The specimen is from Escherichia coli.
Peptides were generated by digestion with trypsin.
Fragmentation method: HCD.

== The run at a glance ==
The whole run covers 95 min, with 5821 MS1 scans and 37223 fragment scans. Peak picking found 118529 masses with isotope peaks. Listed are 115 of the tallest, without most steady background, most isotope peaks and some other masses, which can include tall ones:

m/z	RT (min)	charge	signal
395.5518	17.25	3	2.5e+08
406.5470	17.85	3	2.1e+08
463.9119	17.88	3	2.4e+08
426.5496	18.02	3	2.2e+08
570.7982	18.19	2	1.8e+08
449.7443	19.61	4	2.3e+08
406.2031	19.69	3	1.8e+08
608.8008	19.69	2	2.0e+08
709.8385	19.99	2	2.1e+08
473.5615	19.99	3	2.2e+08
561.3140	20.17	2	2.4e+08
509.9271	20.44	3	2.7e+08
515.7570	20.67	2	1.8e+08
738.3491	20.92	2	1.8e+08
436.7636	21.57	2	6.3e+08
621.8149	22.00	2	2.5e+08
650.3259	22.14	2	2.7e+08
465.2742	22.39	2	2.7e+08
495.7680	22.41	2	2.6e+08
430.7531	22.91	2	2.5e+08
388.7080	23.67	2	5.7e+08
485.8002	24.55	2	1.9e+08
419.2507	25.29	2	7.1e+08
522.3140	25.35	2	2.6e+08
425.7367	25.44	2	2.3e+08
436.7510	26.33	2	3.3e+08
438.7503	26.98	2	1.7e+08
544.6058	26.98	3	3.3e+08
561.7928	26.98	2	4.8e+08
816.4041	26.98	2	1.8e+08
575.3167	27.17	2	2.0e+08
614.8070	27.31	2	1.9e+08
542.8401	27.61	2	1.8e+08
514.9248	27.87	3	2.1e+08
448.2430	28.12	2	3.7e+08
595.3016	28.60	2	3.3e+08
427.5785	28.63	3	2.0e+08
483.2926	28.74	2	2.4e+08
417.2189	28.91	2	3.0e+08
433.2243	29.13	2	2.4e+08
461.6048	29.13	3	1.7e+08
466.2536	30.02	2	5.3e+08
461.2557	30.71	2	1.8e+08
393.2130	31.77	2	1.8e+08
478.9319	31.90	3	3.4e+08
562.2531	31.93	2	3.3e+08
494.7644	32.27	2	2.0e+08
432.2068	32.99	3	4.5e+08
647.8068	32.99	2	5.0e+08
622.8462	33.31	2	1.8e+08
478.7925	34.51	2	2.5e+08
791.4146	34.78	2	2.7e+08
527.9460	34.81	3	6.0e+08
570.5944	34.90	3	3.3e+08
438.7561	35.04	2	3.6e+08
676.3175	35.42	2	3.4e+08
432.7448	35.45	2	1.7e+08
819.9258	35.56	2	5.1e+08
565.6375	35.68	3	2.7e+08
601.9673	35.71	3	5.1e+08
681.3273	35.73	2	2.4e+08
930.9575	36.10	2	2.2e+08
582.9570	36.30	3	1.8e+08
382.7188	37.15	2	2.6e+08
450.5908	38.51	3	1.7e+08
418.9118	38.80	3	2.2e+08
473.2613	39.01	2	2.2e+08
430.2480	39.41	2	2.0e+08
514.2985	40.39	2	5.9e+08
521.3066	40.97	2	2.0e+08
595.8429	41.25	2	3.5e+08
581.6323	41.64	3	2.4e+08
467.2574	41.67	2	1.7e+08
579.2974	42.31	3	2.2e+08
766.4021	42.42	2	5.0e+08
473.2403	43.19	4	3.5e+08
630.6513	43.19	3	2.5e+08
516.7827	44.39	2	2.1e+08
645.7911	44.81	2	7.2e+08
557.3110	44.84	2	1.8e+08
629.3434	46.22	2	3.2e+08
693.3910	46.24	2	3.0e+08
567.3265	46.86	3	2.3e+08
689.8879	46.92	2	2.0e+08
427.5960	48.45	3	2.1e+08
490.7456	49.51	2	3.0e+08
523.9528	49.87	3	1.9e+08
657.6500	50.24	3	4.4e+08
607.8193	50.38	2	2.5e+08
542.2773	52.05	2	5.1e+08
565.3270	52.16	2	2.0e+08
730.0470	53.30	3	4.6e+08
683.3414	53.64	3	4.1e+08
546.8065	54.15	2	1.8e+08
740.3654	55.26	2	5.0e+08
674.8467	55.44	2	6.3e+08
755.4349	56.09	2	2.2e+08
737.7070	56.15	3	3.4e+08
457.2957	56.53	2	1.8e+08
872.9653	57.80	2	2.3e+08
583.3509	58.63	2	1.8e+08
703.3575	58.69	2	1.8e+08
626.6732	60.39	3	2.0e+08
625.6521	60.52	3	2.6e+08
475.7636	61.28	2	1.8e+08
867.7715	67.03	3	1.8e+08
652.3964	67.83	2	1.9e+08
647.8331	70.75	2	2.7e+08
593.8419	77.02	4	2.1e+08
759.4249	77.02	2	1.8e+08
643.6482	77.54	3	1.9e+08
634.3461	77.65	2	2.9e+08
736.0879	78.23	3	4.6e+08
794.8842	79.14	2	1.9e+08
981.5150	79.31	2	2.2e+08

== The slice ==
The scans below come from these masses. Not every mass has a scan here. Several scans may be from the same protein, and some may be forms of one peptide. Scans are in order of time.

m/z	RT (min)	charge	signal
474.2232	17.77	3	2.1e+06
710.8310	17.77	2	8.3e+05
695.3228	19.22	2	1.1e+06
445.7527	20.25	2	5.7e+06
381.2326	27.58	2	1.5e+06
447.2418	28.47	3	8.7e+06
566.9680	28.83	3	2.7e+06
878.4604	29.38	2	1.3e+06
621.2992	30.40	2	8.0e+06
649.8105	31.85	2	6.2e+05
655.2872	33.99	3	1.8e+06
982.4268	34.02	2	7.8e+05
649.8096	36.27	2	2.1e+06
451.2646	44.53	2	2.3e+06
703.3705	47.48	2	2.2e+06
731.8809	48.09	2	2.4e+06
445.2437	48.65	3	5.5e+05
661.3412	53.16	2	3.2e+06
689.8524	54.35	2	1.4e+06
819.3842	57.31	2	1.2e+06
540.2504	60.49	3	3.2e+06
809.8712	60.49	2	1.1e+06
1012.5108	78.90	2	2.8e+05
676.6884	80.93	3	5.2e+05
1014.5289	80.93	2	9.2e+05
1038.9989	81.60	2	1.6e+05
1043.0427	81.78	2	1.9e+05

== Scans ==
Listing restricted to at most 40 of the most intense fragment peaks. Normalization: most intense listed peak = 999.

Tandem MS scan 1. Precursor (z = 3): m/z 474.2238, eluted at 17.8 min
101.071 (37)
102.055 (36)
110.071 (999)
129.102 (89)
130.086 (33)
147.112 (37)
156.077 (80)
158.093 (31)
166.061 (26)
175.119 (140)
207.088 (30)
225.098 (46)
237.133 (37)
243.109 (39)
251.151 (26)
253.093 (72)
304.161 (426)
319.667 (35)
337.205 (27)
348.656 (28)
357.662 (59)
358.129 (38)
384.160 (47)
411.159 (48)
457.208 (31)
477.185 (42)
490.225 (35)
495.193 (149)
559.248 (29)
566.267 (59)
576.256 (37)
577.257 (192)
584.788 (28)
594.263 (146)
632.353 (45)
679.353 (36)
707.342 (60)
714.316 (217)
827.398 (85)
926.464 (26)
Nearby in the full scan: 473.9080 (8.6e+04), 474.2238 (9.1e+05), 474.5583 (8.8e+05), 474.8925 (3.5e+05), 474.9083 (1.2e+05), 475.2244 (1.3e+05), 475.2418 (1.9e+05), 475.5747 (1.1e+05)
Match: HN[Deamidated]GGQVIHSADER
Confidence in the match: secure, 98%
Protein: N-methyl-L-tryptophan oxidase (solA, P58523)
Peak identities:
110.071	immonium H
304.161	y2
714.316	y6
577.257	y5
495.193	b5
594.263	b6
175.119	y1
827.398	y7
253.093	b2
707.342	b7
566.267	a6
357.662	y6 2+
411.159	HSAD internal
225.098	a2
477.185	b5-H2O
243.109	GGQ internal
101.071	immonium Q
576.256	b6-H2O
679.353	a7
102.055	immonium E
490.225	y4
158.093	y1-NH3
559.248	b11 2+
584.788	y11 2+
348.656	y6-H2O 2+
926.464	y8
251.151	IH internal

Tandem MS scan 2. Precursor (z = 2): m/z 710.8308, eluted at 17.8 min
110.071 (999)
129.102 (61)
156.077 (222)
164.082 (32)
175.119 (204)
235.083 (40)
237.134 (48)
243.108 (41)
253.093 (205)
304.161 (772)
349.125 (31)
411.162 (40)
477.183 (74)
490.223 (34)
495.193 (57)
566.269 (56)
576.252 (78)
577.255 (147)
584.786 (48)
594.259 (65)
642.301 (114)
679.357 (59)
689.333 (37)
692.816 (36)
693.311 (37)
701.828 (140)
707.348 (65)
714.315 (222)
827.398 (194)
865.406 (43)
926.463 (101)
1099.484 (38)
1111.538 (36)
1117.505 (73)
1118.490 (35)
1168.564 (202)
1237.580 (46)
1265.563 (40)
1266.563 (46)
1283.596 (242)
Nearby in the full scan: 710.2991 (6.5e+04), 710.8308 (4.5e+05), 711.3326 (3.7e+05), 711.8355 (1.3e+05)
Same neutral mass as scan 1, in a different charge state and at about the same time. The peaks in common include that scan's y1, y2, y4, y5, y6, y7, y8 and y11 2+.
Match: HN[Deamidated]GGQVIHSADER
Confidence in the match: secure, 99%
Protein: N-methyl-L-tryptophan oxidase (solA, P58523)
Peak identities:
110.071	immonium H
304.161	y2
1283.596	y12
714.315	y6
253.093	b2
175.119	y1
1168.564	y11
827.398	y7
577.255	y5
701.828	parent-H2O 2+
642.301	y12 2+
926.463	y8
576.252	b6-H2O
477.183	b5-H2O
1117.505	b11
707.348	b7
594.259	b6
495.193	b5
566.269	a6
584.786	y11 2+
1266.563	y12-NH3
243.108	GGQ internal
411.162	HSAD internal
235.083	b2-H2O
1099.484	b11-H2O
689.333	b7-H2O
1111.538	y10
490.223	y4
349.125	b4-H2O

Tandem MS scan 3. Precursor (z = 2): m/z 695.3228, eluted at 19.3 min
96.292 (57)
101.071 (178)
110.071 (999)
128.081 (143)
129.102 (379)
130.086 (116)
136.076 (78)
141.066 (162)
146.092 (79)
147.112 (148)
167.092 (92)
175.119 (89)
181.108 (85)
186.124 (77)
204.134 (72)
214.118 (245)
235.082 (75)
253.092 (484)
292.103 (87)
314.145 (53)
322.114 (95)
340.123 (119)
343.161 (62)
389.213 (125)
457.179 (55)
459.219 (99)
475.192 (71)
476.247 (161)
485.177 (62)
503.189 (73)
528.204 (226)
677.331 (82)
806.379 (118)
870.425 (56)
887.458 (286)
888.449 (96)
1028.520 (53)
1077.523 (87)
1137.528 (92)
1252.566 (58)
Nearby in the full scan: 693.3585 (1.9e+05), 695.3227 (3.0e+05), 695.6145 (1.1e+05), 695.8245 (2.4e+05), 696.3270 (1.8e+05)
Match: HDSYPSNLSGGQK
Confidence in the match: secure, 98%
Protein: Methionine import ATP-binding protein MetN (metN, P63356)
Peak identities:
110.071	immonium H
253.092	b2
129.102	y1-H2O
887.458	y9
101.071	immonium Q
476.247	y5
147.112	y1
389.213	y4
340.123	b3
130.086	y1-NH3
459.219	y5-NH3
322.114	b3-H2O
136.076	immonium Y
235.082	b2-H2O
503.189	b4
475.192	a4
485.177	b4-H2O
1252.566	y12
870.425	y9-NH3

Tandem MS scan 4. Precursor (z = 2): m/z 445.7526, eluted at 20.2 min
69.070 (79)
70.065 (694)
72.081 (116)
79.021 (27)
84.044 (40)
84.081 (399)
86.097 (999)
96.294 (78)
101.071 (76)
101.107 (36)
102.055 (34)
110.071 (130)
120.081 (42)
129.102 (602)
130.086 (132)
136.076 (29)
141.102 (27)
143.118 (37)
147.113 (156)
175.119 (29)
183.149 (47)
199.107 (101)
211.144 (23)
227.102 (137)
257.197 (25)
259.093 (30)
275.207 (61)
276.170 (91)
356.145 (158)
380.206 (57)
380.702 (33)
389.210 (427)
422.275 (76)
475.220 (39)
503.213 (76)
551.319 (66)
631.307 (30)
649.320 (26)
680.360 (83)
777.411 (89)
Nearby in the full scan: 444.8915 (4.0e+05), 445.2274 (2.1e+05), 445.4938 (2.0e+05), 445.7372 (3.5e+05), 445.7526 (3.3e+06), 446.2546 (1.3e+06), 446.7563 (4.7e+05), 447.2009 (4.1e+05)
Match: IPEEFKK
Confidence in the match: secure, 99%
Protein: Periplasmic pH-dependent serine endoprotease DegQ (degQ, P39099)
Peak identities:
86.097	immonium L/I
70.065	immonium P
129.102	y1-H2O
389.210	y6 2+
84.081	immonium K-NH3
356.145	PEE internal
147.113	y1
227.102	PE internal
130.086	y1-NH3
199.107	PE-CO internal
276.170	FK internal
777.411	y6
680.360	y5
422.275	y3
503.213	PEEF internal
551.319	y4
275.207	y2
380.206	y6-H2O 2+
183.149	a2
120.081	immonium F
84.044	immonium E-H2O
101.107	immonium K
102.055	immonium E
631.307	PEEFK internal
259.093	EE internal
257.197	y2-H2O
211.144	b2

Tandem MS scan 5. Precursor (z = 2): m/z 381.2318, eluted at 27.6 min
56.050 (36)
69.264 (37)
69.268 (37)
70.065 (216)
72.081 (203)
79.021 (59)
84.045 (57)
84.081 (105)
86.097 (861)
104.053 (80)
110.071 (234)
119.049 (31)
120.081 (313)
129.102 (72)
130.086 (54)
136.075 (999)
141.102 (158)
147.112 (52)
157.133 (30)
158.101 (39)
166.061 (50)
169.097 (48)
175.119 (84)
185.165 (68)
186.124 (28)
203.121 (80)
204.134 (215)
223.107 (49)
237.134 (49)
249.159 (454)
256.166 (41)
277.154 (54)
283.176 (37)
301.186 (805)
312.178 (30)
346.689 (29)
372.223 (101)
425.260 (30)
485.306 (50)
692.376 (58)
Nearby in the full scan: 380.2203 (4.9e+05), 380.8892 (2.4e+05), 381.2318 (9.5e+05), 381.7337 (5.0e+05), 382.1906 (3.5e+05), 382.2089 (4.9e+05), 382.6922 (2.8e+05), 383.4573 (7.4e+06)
Match: MVIATVK
Confidence in the match: uncertain, 60%
Protein: Methionine synthase (metH, P13009), if the peptide is right
Peak identities:
86.097	immonium L/I
72.081	immonium V
84.081	immonium K-NH3
372.223	parent-H2O 2+
203.121	a2
104.053	immonium M
129.102	y1-H2O
130.086	y1-NH3
147.112	y1

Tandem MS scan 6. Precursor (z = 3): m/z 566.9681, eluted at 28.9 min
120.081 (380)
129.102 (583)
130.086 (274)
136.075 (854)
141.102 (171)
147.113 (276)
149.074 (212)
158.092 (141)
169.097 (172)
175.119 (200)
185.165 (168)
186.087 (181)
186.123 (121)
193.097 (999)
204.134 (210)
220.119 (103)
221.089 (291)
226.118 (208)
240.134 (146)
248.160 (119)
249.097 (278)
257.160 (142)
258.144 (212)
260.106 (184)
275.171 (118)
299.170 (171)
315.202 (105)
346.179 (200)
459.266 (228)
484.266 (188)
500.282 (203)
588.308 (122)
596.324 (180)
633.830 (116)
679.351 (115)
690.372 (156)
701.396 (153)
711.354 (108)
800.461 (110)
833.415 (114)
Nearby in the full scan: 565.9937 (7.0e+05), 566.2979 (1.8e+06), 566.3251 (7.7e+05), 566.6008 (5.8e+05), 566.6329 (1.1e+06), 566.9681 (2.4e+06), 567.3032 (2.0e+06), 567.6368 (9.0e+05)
Match: GYVLTNNHVINQAQK
Confidence in the match: secure, 99%
Protein: Periplasmic pH-dependent serine endoprotease DegQ (degQ, P39099)
Peak identities:
193.097	a2
136.075	immonium Y
129.102	y1-H2O
221.089	b2
147.113	y1
130.086	y1-NH3
258.144	y2-NH3
690.372	y12 2+
701.396	y6
257.160	y2-H2O
588.308	y5
275.171	y2
633.830	y11 2+
800.461	y7

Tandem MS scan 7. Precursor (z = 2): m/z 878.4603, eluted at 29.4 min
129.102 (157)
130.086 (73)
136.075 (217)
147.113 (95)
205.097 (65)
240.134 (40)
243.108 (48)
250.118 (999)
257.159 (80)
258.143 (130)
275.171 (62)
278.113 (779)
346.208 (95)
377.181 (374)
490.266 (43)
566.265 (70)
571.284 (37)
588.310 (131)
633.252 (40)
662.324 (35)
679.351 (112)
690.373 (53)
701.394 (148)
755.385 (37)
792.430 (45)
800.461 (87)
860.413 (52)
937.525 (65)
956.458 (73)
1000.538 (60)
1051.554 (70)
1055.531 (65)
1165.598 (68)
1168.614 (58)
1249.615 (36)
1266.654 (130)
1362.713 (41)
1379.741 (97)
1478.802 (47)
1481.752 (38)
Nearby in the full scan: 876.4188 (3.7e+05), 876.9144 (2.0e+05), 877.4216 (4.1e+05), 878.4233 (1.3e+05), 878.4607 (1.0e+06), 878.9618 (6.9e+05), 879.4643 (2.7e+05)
Compared with scan 6, the neutral mass is about 57.02 Da heavier. Shared peaks include scan 6's y1, y2, y5, y6, y7 and y12 2+. Shifted by that mass: scan 6's b2 to 278.113.
Match: [Carbamidomethyl]-GYVLTNNHVINQAQK
Confidence in the match: favoured, 75%
Protein: Periplasmic pH-dependent serine endoprotease DegQ (degQ, P39099), if the peptide is right
Peak identities:
250.118	a2
278.113	b2
377.181	b3
136.075	immonium Y
129.102	y1-H2O
701.394	y6
588.310	y5
258.143	y2-NH3
1266.654	y11
1379.741	y12
147.113	y1
346.208	y3
800.461	y7
257.159	y2-H2O
956.458	b8
130.086	y1-NH3
1051.554	y9
1165.598	y10
1055.531	b9
937.525	y8
275.171	y2
1168.614	b10
690.373	y12 2+
243.108	NQ internal
1478.802	y13
490.266	b4
1362.713	y12-NH3
1481.752	b13
571.284	y5-NH3

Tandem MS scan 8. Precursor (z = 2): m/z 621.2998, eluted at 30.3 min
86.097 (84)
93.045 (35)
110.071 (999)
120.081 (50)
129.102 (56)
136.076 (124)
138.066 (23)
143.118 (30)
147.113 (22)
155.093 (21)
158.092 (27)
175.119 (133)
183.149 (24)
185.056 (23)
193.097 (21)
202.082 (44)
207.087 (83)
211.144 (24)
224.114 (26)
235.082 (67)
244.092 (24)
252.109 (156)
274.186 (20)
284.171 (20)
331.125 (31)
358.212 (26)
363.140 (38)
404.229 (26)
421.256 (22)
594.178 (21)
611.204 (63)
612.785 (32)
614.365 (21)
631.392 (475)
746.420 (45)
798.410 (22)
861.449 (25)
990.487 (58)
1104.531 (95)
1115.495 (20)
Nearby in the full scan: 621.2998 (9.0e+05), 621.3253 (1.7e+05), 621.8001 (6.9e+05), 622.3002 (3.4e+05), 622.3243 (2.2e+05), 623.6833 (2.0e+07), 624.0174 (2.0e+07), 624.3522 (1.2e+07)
Match: HNEDDPIFVR
Confidence in the match: secure, 99%
Protein: N-methyl-L-tryptophan oxidase (solA, P58523)
Peak identities:
110.071	immonium H
631.392	y5
252.109	b2
175.119	y1
1104.531	y9
86.097	immonium L/I
235.082	b2-NH3
611.204	b5
990.487	y8
120.081	immonium F
746.420	y6
363.140	b3-H2O
612.785	parent-NH3 2+
158.092	y1-NH3
404.229	y3-NH3
224.114	a2
358.212	PIF internal
861.449	y7
183.149	PI-CO internal
211.144	PI internal
244.092	NE internal
421.256	y3
594.178	b5-NH3
614.365	y5-NH3
274.186	y2

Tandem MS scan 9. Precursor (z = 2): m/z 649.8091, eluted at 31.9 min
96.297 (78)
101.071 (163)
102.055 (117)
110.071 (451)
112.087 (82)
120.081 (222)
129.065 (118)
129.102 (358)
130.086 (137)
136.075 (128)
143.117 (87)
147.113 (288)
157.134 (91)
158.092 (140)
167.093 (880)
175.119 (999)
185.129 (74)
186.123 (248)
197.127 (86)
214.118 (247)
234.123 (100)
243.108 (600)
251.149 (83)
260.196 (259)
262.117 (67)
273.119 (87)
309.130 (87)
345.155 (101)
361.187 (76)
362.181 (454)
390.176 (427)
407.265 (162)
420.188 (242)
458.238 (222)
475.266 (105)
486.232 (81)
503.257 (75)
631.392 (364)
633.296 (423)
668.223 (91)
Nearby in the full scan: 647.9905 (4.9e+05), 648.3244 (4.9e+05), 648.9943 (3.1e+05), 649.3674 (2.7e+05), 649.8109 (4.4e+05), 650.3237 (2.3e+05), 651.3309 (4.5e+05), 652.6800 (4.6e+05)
Match: no peptide assigned

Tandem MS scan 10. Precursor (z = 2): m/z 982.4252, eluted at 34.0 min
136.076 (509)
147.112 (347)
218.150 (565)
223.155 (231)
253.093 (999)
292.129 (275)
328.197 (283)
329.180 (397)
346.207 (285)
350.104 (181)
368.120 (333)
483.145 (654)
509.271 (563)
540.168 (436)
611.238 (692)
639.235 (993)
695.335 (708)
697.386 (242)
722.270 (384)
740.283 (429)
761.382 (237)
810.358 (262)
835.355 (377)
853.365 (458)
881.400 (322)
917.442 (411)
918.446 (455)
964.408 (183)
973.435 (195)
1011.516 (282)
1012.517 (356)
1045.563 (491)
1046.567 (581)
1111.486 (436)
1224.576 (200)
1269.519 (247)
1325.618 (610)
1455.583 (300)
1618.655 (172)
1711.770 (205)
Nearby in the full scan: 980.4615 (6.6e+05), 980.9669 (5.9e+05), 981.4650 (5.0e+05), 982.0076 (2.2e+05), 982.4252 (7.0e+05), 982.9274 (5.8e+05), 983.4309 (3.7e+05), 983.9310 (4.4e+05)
Match: HDDDGVTIETADGEYQAK
Confidence in the match: secure, 99%
Protein: N-methyl-L-tryptophan oxidase (solA, P58523)
Peak identities:
253.093	b2
639.235	b6
695.335	y6
611.238	a6
483.145	b4
1325.618	y12
218.150	y2
509.271	y4
136.076	immonium Y
853.365	b8
1111.486	y10
540.168	b5
740.283	b7
329.180	y3-NH3
722.270	b7-H2O
835.355	b8-H2O
147.112	y1
368.120	b3
881.400	y8
1455.583	b14
346.207	y3
328.197	y3-H2O
292.129	YQ internal
810.358	y7
1269.519	b12
1711.770	y16
1224.576	y11
1618.655	b15

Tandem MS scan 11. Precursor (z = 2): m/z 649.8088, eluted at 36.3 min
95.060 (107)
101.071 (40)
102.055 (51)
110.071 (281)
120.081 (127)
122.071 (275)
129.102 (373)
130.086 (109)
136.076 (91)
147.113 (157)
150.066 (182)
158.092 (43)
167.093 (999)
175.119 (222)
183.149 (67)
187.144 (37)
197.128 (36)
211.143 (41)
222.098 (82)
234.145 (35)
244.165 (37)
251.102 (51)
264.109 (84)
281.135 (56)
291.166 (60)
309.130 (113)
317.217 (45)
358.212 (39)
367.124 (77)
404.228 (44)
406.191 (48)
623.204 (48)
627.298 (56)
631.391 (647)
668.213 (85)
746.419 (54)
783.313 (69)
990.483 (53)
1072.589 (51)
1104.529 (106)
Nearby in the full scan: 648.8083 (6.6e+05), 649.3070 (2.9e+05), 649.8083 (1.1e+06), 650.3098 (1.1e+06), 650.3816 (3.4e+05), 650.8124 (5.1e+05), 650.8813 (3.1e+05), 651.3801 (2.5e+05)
Compared with scan 8, the neutral mass is about 57.02 Da heavier. Shared peaks include scan 8's y1, y5, y6, y8 and y9. Moved by the same mass: scan 8's b2 to 309.130.
Match: [Carbamidomethyl]-HNEDDPIFVR
Confidence in the match: favoured, 75%
Other contenders: H[Carbamidomethyl]NEDDPIFVR (outside chance, 10%)
The site of the modification is ambiguous.
Protein: N-methyl-L-tryptophan oxidase (solA, P58523)
Peak identities under the best match:
167.093	a1
631.391	y5
110.071	immonium H
175.119	y1
120.081	immonium F
309.130	b2
1104.529	y9
183.149	PI-CO internal
281.135	a2
746.419	y6
990.483	y8
102.055	immonium E
404.228	y3-NH3
158.092	y1-NH3
211.143	PI internal
358.212	PIF internal

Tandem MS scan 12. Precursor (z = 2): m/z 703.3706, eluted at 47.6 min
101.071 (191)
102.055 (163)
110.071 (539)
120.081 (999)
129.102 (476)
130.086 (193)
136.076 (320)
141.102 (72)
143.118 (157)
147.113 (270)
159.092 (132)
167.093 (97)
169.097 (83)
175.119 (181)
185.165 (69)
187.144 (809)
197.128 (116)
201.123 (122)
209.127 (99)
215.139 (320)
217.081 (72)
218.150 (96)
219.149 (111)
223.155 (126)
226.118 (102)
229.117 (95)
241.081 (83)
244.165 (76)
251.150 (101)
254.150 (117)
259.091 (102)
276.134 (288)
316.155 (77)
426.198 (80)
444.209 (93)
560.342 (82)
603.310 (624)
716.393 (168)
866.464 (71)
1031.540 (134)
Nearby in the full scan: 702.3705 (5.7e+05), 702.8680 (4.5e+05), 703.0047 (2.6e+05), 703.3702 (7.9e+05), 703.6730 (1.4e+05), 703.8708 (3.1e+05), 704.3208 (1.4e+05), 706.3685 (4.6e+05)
Match: GAFVSEVLPGSGSAK
Confidence in the match: probable, 90%
Protein: Periplasmic pH-dependent serine endoprotease DegQ (degQ, P39099)
Peak identities:
120.081	immonium F
603.310	y7
129.102	y1-H2O
276.134	b3
147.113	y1
130.086	y1-NH3
101.071	a2
716.393	y8
102.055	immonium E
1031.540	y11
201.123	y2-NH3
218.150	y2

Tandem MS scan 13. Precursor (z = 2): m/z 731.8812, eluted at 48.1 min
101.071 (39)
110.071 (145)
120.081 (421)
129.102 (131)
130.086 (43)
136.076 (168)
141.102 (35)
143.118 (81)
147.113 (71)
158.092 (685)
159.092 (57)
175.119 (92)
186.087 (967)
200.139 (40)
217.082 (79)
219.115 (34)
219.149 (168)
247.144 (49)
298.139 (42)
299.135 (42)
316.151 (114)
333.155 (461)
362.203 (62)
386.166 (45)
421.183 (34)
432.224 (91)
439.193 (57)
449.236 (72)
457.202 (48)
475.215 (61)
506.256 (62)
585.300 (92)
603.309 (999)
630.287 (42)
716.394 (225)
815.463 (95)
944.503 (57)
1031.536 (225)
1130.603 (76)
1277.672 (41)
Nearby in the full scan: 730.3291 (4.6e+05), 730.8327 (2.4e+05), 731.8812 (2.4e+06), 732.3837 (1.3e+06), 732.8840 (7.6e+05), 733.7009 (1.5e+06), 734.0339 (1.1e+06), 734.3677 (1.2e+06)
Compared with scan 12, the neutral mass is about 57.02 Da heavier. Shared peaks include scan 12's y1, y7, y8 and y11. Moved by the same mass: scan 12's b3 to 333.155.
Match: [Carbamidomethyl]-GAFVSEVLPGSGSAK
Confidence in the match: favoured, 70%
Protein: Periplasmic pH-dependent serine endoprotease DegQ (degQ, P39099), if the peptide is right
Peak identities:
603.309	y7
186.087	b2
158.092	a2
333.155	b3
120.081	immonium F
1031.536	y11
716.394	y8
219.149	FV-CO internal
129.102	y1-H2O
316.151	VSE internal
815.463	y9
585.300	y7-H2O
432.224	b4
217.082	SE internal
1130.603	y12
449.236	y5
147.113	y1
362.203	y4
506.256	y6
944.503	y10
247.144	FV internal
457.202	PGSGSA internal
386.166	PGSGS internal
130.086	y1-NH3
630.287	b6-H2O
298.139	VSE-H2O internal
299.135	PGSG internal
1277.672	y13
200.139	y2-H2O
219.115	AF internal

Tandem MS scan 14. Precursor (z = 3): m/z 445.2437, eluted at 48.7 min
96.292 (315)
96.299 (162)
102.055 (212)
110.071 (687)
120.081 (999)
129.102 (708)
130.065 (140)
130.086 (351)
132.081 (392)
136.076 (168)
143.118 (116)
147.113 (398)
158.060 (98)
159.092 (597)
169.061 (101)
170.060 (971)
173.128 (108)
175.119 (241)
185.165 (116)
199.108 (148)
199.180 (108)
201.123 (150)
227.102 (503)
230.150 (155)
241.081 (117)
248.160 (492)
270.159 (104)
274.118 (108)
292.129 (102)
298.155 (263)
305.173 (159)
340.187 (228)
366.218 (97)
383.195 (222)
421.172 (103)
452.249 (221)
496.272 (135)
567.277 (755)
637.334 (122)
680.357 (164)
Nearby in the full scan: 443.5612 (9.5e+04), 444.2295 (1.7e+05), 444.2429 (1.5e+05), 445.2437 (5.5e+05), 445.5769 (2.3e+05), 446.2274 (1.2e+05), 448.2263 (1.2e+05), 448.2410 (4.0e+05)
Match: WKPEILDGFTK
Confidence in the match: secure, 99%
Protein: Oligoribonuclease (orn, Q8XDP0)
Peak identities:
120.081	immonium F
567.277	y5
129.102	y1-H2O
159.092	immonium W
248.160	y2
147.113	y1
130.086	y1-NH3
298.155	b2-NH3
340.187	PEI internal
452.249	y4
102.055	immonium E
680.357	y6
230.150	y2-H2O
637.334	b5-NH3
421.172	DGFT internal

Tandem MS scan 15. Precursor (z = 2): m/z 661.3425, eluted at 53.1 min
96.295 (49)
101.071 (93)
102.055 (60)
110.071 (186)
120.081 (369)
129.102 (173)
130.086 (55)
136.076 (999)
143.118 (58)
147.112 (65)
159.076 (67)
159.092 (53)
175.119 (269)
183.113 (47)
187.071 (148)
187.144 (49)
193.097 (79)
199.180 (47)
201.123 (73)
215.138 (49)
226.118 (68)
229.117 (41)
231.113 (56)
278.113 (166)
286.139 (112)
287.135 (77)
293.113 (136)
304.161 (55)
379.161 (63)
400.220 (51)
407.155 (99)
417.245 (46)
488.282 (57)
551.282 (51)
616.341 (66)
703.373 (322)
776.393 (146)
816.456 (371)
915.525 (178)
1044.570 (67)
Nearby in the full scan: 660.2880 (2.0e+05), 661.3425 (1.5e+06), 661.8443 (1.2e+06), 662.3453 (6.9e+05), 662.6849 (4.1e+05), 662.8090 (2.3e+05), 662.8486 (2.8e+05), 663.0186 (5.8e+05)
Match: GGYEVLSQALER
Confidence in the match: secure, 99%
Protein: 7-carboxy-7-deazaguanine synthase (queE, P64555)
Peak identities:
136.076	immonium Y
816.456	y7
703.373	y6
175.119	y1
915.525	y8
278.113	b3
293.113	YE internal
407.155	b4
101.071	immonium Q
287.135	y2-NH3
201.123	LS internal
1044.570	y9
616.341	y5
379.161	a4
102.055	immonium E
488.282	y4
304.161	y2
400.220	y3-NH3
183.113	LS-H2O internal
417.245	y3
229.117	EV internal

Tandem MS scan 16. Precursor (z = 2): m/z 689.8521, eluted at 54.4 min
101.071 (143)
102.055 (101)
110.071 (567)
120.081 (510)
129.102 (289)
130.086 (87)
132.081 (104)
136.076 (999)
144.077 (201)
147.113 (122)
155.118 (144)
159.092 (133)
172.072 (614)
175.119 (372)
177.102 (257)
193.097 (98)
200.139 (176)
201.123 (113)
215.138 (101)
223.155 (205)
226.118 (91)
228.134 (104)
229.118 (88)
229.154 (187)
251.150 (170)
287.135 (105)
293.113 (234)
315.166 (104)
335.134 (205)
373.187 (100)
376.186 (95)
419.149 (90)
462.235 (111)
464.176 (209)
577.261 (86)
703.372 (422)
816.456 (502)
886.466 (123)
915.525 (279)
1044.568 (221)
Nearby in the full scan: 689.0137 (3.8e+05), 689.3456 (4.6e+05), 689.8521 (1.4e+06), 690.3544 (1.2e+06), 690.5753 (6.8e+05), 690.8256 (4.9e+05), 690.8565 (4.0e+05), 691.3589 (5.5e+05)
Against scan 15, the neutral mass is about 57.02 Da heavier. Shared peaks include that scan's y1, y6, y7, y8 and y9. Moved by the same mass: that scan's b3 to 335.134, b4 to 464.176.
Match: [Carbamidomethyl]-GGYEVLSQALER
Confidence in the match: favoured, 70%
Protein: 7-carboxy-7-deazaguanine synthase (queE, P64555), if the peptide is right
Peak identities:
136.076	immonium Y
172.072	b2
816.456	y7
703.372	y6
175.119	y1
915.525	y8
293.113	YE internal
1044.568	y9
464.176	b4
335.134	b3
144.077	a2
101.071	immonium Q
201.123	LS internal
287.135	y2-NH3
102.055	immonium E
229.118	EV internal

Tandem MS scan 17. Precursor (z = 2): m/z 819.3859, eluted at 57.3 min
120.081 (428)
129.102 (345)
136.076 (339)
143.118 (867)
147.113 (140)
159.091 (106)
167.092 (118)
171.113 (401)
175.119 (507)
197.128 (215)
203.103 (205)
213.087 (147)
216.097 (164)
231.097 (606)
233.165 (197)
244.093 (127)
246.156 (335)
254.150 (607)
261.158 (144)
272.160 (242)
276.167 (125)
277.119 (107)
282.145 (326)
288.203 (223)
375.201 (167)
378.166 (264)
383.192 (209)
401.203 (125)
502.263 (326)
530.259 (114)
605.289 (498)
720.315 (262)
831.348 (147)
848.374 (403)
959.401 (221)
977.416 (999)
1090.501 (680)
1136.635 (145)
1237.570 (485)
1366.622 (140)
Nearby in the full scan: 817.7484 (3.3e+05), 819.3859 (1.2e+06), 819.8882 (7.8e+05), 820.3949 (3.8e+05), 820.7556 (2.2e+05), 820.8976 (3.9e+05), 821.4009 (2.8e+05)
Match: GITEFIEQDTEEAR
Confidence in the match: secure, 99%
Protein: Methionine synthase (metH, P13009)
Peak identities:
977.416	y8
143.118	a2
1090.501	y9
254.150	b3-H2O
231.097	TE internal
175.119	y1
605.289	y5
1237.570	y10
120.081	immonium F
848.374	y7
171.113	b2
246.156	y2
378.166	TEF internal
720.315	y6
272.160	b3
959.401	y8-H2O
383.192	b4-H2O
203.103	TE-CO internal
233.165	FI-CO internal
375.201	y3
216.097	QD-CO internal
213.087	TE-H2O internal
831.348	y7-NH3
261.158	FI internal
1366.622	y11
244.093	QD internal
401.203	b4
530.259	b5-H2O
277.119	EF internal

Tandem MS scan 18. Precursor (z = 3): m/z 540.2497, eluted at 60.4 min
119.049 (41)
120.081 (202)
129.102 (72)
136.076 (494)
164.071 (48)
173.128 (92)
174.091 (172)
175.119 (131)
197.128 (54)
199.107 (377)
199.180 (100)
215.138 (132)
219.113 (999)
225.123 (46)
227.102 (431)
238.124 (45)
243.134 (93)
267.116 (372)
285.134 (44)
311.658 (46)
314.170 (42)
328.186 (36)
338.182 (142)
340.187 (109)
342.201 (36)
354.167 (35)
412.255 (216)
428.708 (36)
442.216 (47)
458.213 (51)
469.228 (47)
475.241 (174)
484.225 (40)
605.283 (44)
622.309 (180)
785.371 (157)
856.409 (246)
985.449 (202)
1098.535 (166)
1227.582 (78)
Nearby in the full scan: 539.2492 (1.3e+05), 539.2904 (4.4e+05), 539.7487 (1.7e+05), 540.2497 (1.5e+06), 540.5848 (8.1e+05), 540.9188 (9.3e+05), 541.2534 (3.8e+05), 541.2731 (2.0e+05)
Match: YMPELEAYFHYR
Confidence in the match: secure, 99%
Protein: Oligoribonuclease (orn, Q8XDP0)
Peak identities:
136.076	immonium Y
227.102	PE internal
199.107	PE-CO internal
267.116	a2
856.409	y6
985.449	y7
120.081	immonium F
622.309	y4
475.241	y3
1098.535	y8
785.371	y5
338.182	y2
215.138	EL-CO internal
175.119	y1
340.187	PEL internal
243.134	EL internal
1227.582	y9
458.213	y3-NH3
442.216	y10 3+
469.228	PELE internal
225.123	EL-H2O internal
311.658	y4 2+
238.124	y3 2+
605.283	y4-NH3
285.134	FH internal
314.170	LEA internal
484.225	y7-H2O 2+
428.708	y6 2+

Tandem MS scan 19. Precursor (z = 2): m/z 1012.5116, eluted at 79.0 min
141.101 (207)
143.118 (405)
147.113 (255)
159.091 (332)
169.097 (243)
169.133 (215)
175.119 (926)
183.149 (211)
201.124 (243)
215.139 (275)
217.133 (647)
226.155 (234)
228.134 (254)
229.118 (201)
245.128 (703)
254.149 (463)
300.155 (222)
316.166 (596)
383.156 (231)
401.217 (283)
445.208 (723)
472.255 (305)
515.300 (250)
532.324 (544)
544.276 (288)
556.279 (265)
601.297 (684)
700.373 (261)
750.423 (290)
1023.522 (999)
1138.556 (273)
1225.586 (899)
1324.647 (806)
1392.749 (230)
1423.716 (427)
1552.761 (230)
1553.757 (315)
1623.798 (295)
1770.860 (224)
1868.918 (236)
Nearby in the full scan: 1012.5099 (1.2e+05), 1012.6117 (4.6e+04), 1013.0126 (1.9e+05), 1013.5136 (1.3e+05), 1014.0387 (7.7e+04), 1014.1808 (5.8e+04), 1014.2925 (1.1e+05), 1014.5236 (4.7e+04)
Match: [Carbamidomethyl]-VPFAEVVSDGSEAFPFLR
Confidence in the match: uncertain, 55%
Protein: N-methyl-L-tryptophan oxidase (solA, P58523), if the peptide is right
Peak identities:
1023.522	y9
175.119	y1
1225.586	y11
1324.647	y12
445.208	PFAE internal
245.128	PF internal
601.297	b5
217.133	PF-CO internal
316.166	PFA internal
532.324	y4
254.149	b2
1423.716	y13
1553.757	y14 M+1
472.255	b4
1623.798	y15
750.423	y6
544.276	PFAEV internal
401.217	b3
1138.556	y10
700.373	b6
515.300	y4-NH3
201.124	EV-CO internal
226.155	a2
1552.761	y14
1770.860	y16
300.155	AEV internal
229.118	EV internal

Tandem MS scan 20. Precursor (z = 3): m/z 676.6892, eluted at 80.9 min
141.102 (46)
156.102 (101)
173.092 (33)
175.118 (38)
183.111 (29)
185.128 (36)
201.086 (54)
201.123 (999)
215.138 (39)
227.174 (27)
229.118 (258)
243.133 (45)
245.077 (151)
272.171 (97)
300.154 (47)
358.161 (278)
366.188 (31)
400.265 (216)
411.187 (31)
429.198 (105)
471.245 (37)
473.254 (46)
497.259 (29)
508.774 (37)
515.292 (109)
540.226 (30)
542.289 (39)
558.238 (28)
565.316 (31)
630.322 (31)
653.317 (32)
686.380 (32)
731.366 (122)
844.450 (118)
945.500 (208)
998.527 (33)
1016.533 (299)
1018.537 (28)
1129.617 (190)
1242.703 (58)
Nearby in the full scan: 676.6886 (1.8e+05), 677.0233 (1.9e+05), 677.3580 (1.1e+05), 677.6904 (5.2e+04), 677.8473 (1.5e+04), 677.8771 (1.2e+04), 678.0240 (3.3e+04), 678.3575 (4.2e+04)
Match: DIEALDELLATLTDDKPR
Confidence in the match: secure, 99%
Protein: 7-carboxy-7-deazaguanine synthase (queE, P64555)
Peak identities:
201.123	a2
1016.533	y9
358.161	b3
229.118	b2
400.265	y3
945.500	y8
1129.617	y10
245.077	DE internal
731.366	y6
844.450	y7
515.292	y4
429.198	b4
272.171	y2
1242.703	y11
201.086	EA internal
300.154	ALD internal
473.254	y8 2+
243.133	IE internal
542.289	b5
215.138	TL internal
175.118	y1
471.245	LDEL internal
508.774	y9 2+
185.128	AL internal
173.092	AT internal
998.527	y9-H2O
686.380	y12 2+
565.316	y10 2+
411.187	b4-H2O
630.322	y5
366.188	y6 2+
227.174	LL internal

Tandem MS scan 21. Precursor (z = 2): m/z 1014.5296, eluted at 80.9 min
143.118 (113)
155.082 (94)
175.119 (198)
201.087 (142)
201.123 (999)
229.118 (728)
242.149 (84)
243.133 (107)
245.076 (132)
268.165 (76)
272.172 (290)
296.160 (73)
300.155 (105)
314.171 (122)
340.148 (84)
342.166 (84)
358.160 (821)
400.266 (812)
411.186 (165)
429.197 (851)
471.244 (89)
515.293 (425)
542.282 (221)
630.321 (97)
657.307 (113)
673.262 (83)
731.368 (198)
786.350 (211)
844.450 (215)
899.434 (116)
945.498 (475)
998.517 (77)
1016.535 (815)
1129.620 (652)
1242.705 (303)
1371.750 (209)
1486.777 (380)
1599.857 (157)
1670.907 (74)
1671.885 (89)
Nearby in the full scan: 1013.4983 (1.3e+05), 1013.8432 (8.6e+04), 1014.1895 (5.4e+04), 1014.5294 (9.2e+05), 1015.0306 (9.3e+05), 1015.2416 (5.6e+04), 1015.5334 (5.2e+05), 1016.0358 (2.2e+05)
The same neutral mass as scan 20, at another charge and at about the same time. Recurring here: scan 20's y4, y5, y6, y7, y8, y9, y10 and y11.
Match: DIEALDELLATLTDDKPR
Confidence in the match: secure, 99%
Protein: 7-carboxy-7-deazaguanine synthase (queE, P64555)
Peak identities:
201.123	a2
429.197	b4
358.160	b3
1016.535	y9
400.266	y3
229.118	b2
1129.620	y10
945.498	y8
515.293	y4
1486.777	y13
1242.705	y11
272.172	y2
542.282	b5
844.450	y7
786.350	b7
1371.750	y12
175.119	y1
731.368	y6
411.186	b4-H2O
1599.857	y14
201.087	EA internal
245.076	DE internal
314.171	IEA internal
899.434	b8
657.307	b6
243.133	IE internal
300.155	ALD internal
630.321	y5
471.244	LDEL internal
340.148	b3-H2O
998.517	y9-H2O
1670.907	y15
296.160	IEA-H2O internal

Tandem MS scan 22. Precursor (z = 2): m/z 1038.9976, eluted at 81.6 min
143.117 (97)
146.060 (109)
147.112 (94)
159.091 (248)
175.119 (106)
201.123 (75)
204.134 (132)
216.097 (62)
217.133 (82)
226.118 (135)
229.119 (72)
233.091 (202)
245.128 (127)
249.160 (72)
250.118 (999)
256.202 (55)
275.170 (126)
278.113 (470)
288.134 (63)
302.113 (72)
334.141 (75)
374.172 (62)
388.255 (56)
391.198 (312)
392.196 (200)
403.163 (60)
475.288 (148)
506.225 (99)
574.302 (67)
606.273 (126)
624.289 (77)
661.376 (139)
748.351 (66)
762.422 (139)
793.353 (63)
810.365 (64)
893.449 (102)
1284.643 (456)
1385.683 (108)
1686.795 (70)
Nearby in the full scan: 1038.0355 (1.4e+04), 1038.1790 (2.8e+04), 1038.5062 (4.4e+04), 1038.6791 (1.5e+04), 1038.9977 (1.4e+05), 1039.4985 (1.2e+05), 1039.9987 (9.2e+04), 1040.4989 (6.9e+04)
Match: NYIDWTPFFMTWSLAGK
Confidence in the match: secure, 99%
Protein: Methionine synthase (metH, P13009)
Peak identities:
250.118	a2
278.113	b2
1284.643	y11
391.198	b3
159.091	immonium W
392.196	PFF internal
475.288	y5
762.422	y7
204.134	y2
245.128	PF internal
275.170	y3
1385.683	y12
893.449	y8
506.225	b4
147.112	y1
217.133	PF-CO internal
624.289	PFFMT internal
201.123	SL internal
229.119	ID internal
302.113	DW internal
1686.795	y14
810.365	PFFMTW internal
793.353	b6
288.134	WT internal
374.172	b3-NH3
403.163	DWT internal
388.255	y4

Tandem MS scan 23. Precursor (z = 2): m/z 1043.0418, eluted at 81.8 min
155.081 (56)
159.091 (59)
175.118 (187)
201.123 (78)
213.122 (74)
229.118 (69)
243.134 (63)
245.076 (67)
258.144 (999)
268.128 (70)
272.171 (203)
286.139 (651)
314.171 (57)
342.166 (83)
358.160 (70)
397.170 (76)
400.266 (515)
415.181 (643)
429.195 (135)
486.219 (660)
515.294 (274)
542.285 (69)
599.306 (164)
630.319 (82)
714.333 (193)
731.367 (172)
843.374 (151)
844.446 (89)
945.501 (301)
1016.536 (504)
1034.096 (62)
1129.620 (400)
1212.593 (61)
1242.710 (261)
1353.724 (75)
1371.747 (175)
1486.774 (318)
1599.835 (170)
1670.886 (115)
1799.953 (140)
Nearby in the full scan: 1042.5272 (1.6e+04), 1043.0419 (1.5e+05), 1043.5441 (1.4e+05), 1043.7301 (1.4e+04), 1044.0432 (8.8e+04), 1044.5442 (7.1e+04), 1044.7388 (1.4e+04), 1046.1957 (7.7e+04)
Relative to scan 20, the neutral mass is about 57.02 Da heavier. Recurring here: scan 20's y4, y5, y6, y7, y8, y9, y10 and y11. Moved by the same mass: that scan's b2 to 286.139, b3 to 415.181, b4 to 486.219, b5 to 599.306.
Match: [Carbamidomethyl]-DIEALDELLATLTDDKPR
Confidence in the match: favoured, 75%
Protein: 7-carboxy-7-deazaguanine synthase (queE, P64555), if the peptide is right
Peak identities:
258.144	a2
486.219	b4
286.139	b2
415.181	b3
400.266	y3
1016.536	y9
1129.620	y10
1486.774	y13
945.501	y8
515.294	y4
1242.710	y11
272.171	y2
714.333	b6
175.118	y1
1371.747	y12
731.367	y6
599.306	b5
843.374	b7
1799.953	y16
429.195	EALD internal
1670.886	y15
844.446	y7
630.319	y5
201.123	LD-CO internal
397.170	b3-H2O
1353.724	y12-H2O
358.160	LDE internal
268.128	b2-H2O
229.118	LD internal
245.076	DE internal
243.134	IE internal
314.171	IEA internal

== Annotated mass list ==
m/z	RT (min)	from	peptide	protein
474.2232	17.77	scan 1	HN[Deamidated]GGQVIHSADER	solA
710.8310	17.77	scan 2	HN[Deamidated]GGQVIHSADER	solA
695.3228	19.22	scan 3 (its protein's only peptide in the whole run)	HDSYPSNLSGGQK	metN (rests on one peptide)
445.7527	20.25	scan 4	IPEEFKK	degQ
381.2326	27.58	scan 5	MVIATVK (uncertain)	metH, if the peptide is right
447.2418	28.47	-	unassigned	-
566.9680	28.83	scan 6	GYVLTNNHVINQAQK	degQ
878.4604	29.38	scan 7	[Carbamidomethyl]-GYVLTNNHVINQAQK (uncertain)	degQ, if the peptide is right
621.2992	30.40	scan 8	HNEDDPIFVR	solA
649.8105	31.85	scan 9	unassigned	-
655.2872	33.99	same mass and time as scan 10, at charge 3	HDDDGVTIETADGEYQAK	solA
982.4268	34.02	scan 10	HDDDGVTIETADGEYQAK	solA
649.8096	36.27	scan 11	[Carbamidomethyl]-HNEDDPIFVR (site uncertain)	solA
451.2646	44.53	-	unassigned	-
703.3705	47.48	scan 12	GAFVSEVLPGSGSAK	degQ
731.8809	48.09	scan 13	[Carbamidomethyl]-GAFVSEVLPGSGSAK (uncertain)	degQ, if the peptide is right
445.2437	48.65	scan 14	WKPEILDGFTK	orn
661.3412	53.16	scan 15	GGYEVLSQALER	queE
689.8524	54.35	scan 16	[Carbamidomethyl]-GGYEVLSQALER (uncertain)	queE, if the peptide is right
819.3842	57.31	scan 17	GITEFIEQDTEEAR	metH
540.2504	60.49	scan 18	YMPELEAYFHYR	orn
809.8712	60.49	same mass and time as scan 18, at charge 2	YMPELEAYFHYR	orn
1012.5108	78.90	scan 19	[Carbamidomethyl]-VPFAEVVSDGSEAFPFLR (uncertain)	solA, if the peptide is right
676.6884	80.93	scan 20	DIEALDELLATLTDDKPR	queE
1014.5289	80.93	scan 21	DIEALDELLATLTDDKPR	queE
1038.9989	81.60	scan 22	NYIDWTPFFMTWSLAGK	metH
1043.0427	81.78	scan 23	[Carbamidomethyl]-DIEALDELLATLTDDKPR (uncertain)	queE, if the peptide is right

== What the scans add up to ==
- Scans 1, 2, 8, 10 and 11: 3 peptides of N-methyl-L-tryptophan oxidase (solA, P58523). These scans cover residues 77-86, 177-194 and 263-275 of its 372 residues. Scan 19 may belong here too.
- Scans 4, 6 and 12: 3 peptides of Periplasmic pH-dependent serine endoprotease DegQ (degQ, P39099). These scans cover residues 68-74, 102-116 and 291-305 of its 455 residues. Scans 7 and 13 may belong here too.
- Scans 14 and 18: 2 peptides of Oligoribonuclease (orn, Q8XDP0). These scans cover residues 119-130 and 144-154 of its 181 residues.
- Scans 15, 20 and 21: 2 peptides of 7-carboxy-7-deazaguanine synthase (queE, P64555). These scans cover residues 143-154 and 167-184 of its 223 residues. Scans 16 and 23 may belong here too.
- Scans 17 and 22: 2 peptides of Methionine synthase (metH, P13009). These scans cover residues 670-683 and 943-959 of its 1227 residues. Scan 5 may belong here too.